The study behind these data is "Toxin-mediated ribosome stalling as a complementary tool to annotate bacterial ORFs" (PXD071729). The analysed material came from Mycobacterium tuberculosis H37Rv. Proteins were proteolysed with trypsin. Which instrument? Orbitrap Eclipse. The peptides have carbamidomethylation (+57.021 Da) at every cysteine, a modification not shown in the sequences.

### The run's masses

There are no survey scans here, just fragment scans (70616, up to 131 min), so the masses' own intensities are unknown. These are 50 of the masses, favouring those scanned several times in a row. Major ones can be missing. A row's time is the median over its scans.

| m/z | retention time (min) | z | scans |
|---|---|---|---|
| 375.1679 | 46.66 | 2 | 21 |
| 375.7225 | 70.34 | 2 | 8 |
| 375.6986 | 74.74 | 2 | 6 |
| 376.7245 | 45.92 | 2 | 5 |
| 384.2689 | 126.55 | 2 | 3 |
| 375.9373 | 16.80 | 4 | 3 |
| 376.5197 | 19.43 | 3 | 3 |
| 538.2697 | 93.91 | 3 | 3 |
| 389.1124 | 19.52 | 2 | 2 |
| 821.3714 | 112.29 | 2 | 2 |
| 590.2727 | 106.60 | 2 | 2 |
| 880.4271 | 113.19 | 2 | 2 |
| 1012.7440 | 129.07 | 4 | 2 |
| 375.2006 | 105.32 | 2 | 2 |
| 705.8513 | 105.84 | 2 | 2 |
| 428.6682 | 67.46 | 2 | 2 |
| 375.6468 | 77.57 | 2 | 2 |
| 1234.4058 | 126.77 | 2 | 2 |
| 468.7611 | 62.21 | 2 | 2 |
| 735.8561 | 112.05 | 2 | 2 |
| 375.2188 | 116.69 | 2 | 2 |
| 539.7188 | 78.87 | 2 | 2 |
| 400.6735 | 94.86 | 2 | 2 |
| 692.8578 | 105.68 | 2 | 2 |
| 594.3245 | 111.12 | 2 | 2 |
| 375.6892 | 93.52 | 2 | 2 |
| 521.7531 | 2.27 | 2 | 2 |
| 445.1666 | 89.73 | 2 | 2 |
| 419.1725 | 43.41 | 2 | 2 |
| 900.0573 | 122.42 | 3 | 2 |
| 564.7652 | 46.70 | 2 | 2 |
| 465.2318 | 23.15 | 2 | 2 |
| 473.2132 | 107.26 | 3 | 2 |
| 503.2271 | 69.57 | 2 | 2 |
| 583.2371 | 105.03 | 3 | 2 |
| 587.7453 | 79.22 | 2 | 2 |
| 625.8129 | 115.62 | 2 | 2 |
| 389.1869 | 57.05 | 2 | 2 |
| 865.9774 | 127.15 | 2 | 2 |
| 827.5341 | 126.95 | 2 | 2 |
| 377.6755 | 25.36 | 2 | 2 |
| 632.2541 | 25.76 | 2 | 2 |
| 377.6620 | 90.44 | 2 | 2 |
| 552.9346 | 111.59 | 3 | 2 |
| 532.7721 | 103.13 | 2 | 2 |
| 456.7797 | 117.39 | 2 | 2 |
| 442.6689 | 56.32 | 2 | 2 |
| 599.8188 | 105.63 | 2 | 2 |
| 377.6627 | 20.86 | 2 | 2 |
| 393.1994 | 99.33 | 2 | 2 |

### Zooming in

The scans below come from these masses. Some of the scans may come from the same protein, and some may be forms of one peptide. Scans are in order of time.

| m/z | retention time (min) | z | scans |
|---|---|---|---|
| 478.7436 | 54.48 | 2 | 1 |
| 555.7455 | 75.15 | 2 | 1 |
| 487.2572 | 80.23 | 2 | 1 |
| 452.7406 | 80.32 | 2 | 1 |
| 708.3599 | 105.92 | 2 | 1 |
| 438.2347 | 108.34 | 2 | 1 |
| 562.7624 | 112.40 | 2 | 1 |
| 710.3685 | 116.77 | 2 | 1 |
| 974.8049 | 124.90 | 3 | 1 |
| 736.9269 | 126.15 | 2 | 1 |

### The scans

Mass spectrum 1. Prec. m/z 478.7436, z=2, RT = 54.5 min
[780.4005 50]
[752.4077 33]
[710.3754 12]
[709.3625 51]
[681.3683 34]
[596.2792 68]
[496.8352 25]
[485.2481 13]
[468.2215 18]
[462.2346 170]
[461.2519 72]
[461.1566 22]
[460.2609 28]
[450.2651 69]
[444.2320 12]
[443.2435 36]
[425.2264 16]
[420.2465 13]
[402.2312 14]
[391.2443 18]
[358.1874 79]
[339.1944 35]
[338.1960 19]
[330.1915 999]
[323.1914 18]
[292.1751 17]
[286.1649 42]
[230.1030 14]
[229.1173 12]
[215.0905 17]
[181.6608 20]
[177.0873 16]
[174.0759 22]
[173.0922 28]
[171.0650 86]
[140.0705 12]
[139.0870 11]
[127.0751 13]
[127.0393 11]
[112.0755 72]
Assignments: 177.0873 [y2], 468.2215 [b4], 596.2792 [b5], 681.3683 [a6], 709.3625 [b6], 752.4077 [a7], 780.4005 [b7]
What it could be:
  [Gln->pyro-Glu]-QRAEQLAAS | highly likely
Protein: Conserved protein TB18.5 (TB18.5, L7N657)

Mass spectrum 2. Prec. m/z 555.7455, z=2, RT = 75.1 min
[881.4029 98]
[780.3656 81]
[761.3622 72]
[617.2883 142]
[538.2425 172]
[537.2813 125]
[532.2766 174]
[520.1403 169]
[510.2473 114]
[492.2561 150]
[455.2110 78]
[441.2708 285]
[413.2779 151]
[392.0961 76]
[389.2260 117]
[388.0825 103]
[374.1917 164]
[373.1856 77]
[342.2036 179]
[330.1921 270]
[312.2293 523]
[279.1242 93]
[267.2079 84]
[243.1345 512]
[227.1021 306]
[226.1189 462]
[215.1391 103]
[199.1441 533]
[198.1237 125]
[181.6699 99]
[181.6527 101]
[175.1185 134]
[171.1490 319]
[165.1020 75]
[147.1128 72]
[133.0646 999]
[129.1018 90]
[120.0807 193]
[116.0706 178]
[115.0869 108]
Assignments: 120.0807 [imm(F)], 175.1185 [y1], 373.1856 [y3-NH3], 537.2813 [y4], 780.3656 [y6], 881.4029 [y7]
What it could be:
  DNTDQFNTR | highly likely
Protein: ESX-3 secretion system protein EccC3 (eccC3, P9WNA9)

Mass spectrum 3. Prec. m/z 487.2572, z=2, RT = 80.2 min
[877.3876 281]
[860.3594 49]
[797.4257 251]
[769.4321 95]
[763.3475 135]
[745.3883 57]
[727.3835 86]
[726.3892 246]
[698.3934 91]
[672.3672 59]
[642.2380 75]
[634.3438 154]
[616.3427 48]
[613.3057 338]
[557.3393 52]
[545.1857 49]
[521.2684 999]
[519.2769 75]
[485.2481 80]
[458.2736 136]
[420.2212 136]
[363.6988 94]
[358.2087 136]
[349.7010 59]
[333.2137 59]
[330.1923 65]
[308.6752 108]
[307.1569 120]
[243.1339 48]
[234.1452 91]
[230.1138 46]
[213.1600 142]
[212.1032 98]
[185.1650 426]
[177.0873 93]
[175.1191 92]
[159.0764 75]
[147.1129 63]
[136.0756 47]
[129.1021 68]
Compared with scan 1, the neutral mass is about 17.03 Da heavier. Shared peaks include scan 1's y2. Moved by the same mass: scan 1's b4 to 485.2481, b5 to 613.3057, b6 to 726.3892, b7 to 797.4257.
Assignments: 159.0764 [y2-H2O], 177.0873 [y2], 230.1138 [y3-H2O], 307.1569 [b5(2+)], 363.6988 [b6(2+)], 485.2481 [b4], 613.3057 [b5], 698.3934 [a6], 726.3892 [b6], 769.4321 [a7], 797.4257 [b7]
What it could be:
  QRAEQLAAS | almost certain
Protein: Conserved protein TB18.5 (TB18.5, L7N657)

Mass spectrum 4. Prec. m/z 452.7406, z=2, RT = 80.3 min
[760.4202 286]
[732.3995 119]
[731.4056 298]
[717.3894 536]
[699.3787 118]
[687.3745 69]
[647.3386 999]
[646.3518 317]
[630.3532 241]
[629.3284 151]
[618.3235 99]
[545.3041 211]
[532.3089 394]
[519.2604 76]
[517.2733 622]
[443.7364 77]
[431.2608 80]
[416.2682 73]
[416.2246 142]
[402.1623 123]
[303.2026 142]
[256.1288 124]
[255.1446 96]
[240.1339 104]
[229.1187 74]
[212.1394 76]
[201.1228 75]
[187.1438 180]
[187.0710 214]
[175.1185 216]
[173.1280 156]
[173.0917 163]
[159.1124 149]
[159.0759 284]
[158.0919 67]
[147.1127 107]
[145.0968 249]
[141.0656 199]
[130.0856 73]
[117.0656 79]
Assignments: 117.0656 [a2], 130.0856 [y1-NH3], 147.1127 [y1], 240.1339 [b3-H2O], 303.2026 [y3], 402.1623 [DTQG internal], 431.2608 [y4], 443.7364 [parent-H2O(2+)], 532.3089 [y5], 629.3284 [y6-H2O], 647.3386 [y6], 760.4202 [y7]
What it could be:
  GSLDTQGVK | almost certain
Protein: Small ribosomal subunit protein uS12 (rpsL, P9WH63)

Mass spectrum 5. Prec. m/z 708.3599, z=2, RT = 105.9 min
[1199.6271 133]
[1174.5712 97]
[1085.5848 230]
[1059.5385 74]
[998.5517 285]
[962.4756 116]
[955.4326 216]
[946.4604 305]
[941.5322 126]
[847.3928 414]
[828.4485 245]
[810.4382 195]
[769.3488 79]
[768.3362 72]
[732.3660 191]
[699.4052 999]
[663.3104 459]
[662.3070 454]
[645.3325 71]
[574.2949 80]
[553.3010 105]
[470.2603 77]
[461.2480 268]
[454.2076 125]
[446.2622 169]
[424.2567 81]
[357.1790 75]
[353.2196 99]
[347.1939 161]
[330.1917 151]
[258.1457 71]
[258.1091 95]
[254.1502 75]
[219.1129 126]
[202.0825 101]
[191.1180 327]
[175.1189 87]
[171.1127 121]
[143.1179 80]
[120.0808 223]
Assignments: 143.1179 [a2], 171.1127 [b2], 175.1189 [y1], 258.1091 [AAD internal], 357.1790 [b4], 470.2603 [b5], 574.2949 [y6], 645.3325 [y7], 732.3660 [y8], 847.3928 [y9], 946.4604 [y10], 1059.5385 [y11], 1174.5712 [y12]
What it could be:
  VAADLVDSAAAEGAR | almost certain
Protein: ParD-like antitoxin of type II toxin-antitoxin system (Rv0367c, O53702)

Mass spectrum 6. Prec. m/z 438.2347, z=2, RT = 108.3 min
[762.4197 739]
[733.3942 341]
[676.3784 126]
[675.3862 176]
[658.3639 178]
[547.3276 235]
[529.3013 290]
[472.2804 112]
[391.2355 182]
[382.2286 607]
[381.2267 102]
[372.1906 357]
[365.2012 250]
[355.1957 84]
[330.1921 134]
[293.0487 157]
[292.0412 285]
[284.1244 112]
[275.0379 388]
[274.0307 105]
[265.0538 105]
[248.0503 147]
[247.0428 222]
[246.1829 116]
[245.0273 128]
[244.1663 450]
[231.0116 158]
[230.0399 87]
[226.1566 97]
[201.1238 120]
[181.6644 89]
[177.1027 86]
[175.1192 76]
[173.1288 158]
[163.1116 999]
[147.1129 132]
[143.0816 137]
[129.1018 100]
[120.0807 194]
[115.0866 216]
Assignments: 115.0866 [a2], 120.0807 [imm(F)], 129.1018 [y1-H2O], 143.0816 [b2], 147.1129 [y1], 246.1829 [y2], 284.1244 [GPE internal], 472.2804 [y4], 529.3013 [y5], 658.3639 [y6-H2O], 676.3784 [y6], 733.3942 [y7]
What it could be:
  AAGFGPEVK | almost certain
Protein: Glutamyl-tRNA(Gln) amidotransferase subunit A (gatA, P9WQA1)

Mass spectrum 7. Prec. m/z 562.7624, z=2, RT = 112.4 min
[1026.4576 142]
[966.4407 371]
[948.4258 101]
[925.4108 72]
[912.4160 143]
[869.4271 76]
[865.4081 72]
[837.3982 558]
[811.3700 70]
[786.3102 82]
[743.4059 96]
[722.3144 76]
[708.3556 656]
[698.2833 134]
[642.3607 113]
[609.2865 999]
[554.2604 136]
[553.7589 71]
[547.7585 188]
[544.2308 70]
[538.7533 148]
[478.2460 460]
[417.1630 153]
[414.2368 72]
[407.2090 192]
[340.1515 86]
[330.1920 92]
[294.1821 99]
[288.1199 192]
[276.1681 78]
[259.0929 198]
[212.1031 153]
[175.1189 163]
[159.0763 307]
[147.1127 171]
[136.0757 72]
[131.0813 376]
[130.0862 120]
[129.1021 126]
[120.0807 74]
Assignments: 131.0813 [a2], 159.0763 [b2], 175.1189 [y1], 259.0929 [EE internal], 276.1681 [y2], 288.1199 [b3], 407.2090 [y3], 417.1630 [b4], 478.2460 [y4], 553.7589 [parent-H2O(2+)], 609.2865 [y5], 708.3556 [y6], 837.3982 [y7], 948.4258 [y8-H2O], 966.4407 [y8]
What it could be:
  SAEEVMAMTR | highly likely
Protein: Glutamyl-tRNA(Gln) amidotransferase subunit A (gatA, P9WQA1)

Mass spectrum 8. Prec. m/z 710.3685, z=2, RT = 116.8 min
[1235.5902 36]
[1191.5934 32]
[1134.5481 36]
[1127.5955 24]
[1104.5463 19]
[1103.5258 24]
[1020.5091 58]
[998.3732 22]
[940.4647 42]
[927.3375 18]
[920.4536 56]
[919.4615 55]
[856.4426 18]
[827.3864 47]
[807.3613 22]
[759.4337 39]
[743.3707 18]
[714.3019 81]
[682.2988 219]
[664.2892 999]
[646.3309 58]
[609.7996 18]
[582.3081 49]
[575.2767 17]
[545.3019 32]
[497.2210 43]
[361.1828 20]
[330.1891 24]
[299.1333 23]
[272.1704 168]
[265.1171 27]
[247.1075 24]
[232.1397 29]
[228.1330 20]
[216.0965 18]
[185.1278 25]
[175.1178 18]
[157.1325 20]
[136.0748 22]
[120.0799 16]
Assignments: 157.1325 [a2], 175.1178 [y1], 185.1278 [b2], 232.1397 [y2], 361.1828 [y3], 545.3019 [y5], 759.4337 [y7], 919.4615 [y8], 1020.5091 [y9], 1134.5481 [y10], 1235.5902 [y11]
What it could be:
  IATNTCLTALEGR | almost certain
Protein: ECF RNA polymerase sigma factor SigG (sigG, P9WGG5)
Likely co-fragmented peptide: SGTAYLLPDDDPR/2 at m/z 710.34, with 272.1704 [y2], 714.3019 [y6], 827.3864 [y7], 940.4647 [y8], 1103.5258 [y9]

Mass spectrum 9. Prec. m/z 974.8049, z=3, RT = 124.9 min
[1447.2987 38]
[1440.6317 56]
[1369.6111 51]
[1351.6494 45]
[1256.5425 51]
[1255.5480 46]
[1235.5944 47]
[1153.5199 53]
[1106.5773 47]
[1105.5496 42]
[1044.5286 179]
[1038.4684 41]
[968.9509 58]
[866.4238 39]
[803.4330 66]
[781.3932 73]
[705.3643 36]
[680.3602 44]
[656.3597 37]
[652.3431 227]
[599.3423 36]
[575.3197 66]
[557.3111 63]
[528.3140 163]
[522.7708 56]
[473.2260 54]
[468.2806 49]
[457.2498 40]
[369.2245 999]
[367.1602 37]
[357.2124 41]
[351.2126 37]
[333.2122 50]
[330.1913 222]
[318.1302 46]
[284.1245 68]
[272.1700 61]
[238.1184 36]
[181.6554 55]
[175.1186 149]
Assignments: 175.1186 [y1], 272.1700 [y2], 284.1245 [PAD internal], 351.2126 [y3-H2O], 367.1602 [PDPG internal], 369.2245 [y3], 468.2806 [PGTVI internal], 557.3111 [b6-H2O], 575.3197 [b6], 652.3431 [y6], 781.3932 [y7], 803.4330 [b8], 1038.4684 [y9], 1153.5199 [y10], 1369.6111 [y12], 1440.6317 [y13]
What it could be:
  LFTAAAVEPDPGTVIADTDEQEPADPPR | highly likely
Protein: ESX-3 secretion system protein EccC3 (eccC3, P9WNA9)

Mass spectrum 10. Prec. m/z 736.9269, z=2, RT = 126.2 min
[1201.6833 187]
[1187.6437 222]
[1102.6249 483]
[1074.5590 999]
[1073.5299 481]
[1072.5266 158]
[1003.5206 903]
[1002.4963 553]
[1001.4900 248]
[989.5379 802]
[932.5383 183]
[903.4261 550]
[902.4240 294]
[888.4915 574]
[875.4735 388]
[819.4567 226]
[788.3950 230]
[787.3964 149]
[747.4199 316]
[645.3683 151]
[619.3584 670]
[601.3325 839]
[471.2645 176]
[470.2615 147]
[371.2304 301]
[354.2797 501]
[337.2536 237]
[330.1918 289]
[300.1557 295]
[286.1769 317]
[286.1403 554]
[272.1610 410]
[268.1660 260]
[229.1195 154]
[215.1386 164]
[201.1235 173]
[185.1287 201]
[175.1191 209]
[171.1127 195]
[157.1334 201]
Assignments: 175.1191 [y1], 268.1660 [SVV-H2O internal], 272.1610 [b3], 286.1769 [SVV internal], 371.2304 [b4], 645.3683 [y7], 888.4915 [y10], 989.5379 [y11], 1102.6249 [y12], 1201.6833 [y13]
What it could be:
  TGIVITGSVVTAGAAR | highly likely
Protein: Dihydrofolate synthase/folylpolyglutamate synthase (folC, I6Y0R5)
Likely co-fragmented peptide: VADLAVDADPLSER/2 at m/z 735.88, with 171.1127 [b2], 286.1403 [b3], 470.2615 [b5], 601.3325 [y5], 787.3964 [y7], 902.4240 [y8], 1001.4900 [y9], 1072.5266 [y10]

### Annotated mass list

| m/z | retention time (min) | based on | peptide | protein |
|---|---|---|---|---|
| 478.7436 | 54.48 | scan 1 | [Gln->pyro-Glu]-QRAEQLAAS | TB18.5 |
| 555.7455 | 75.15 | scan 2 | DNTDQFNTR | eccC3 |
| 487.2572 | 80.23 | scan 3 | QRAEQLAAS | TB18.5 |
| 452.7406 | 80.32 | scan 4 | GSLDTQGVK | rpsL |
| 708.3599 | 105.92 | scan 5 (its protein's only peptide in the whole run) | VAADLVDSAAAEGAR | ParD-like antitoxin of type II toxin-antitoxin system (O53702) (rests on one peptide) |
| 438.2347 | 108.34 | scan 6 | AAGFGPEVK | gatA |
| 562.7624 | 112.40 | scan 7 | SAEEVMAMTR | gatA |
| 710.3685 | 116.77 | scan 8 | IATNTCLTALEGR | sigG |
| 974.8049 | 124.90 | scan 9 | LFTAAAVEPDPGTVIADTDEQEPADPPR | eccC3 |
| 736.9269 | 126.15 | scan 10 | TGIVITGSVVTAGAAR | folC |

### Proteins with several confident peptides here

- Scans 2 and 9: 2 peptides of ESX-3 secretion system protein EccC3 (eccC3, P9WNA9). These scans cover residues 724-751 and 938-946 of its 1330 residues.
- Scans 6 and 7: 2 peptides of Glutamyl-tRNA(Gln) amidotransferase subunit A (gatA, P9WQA1). These scans cover residues 347-365 of its 494 residues.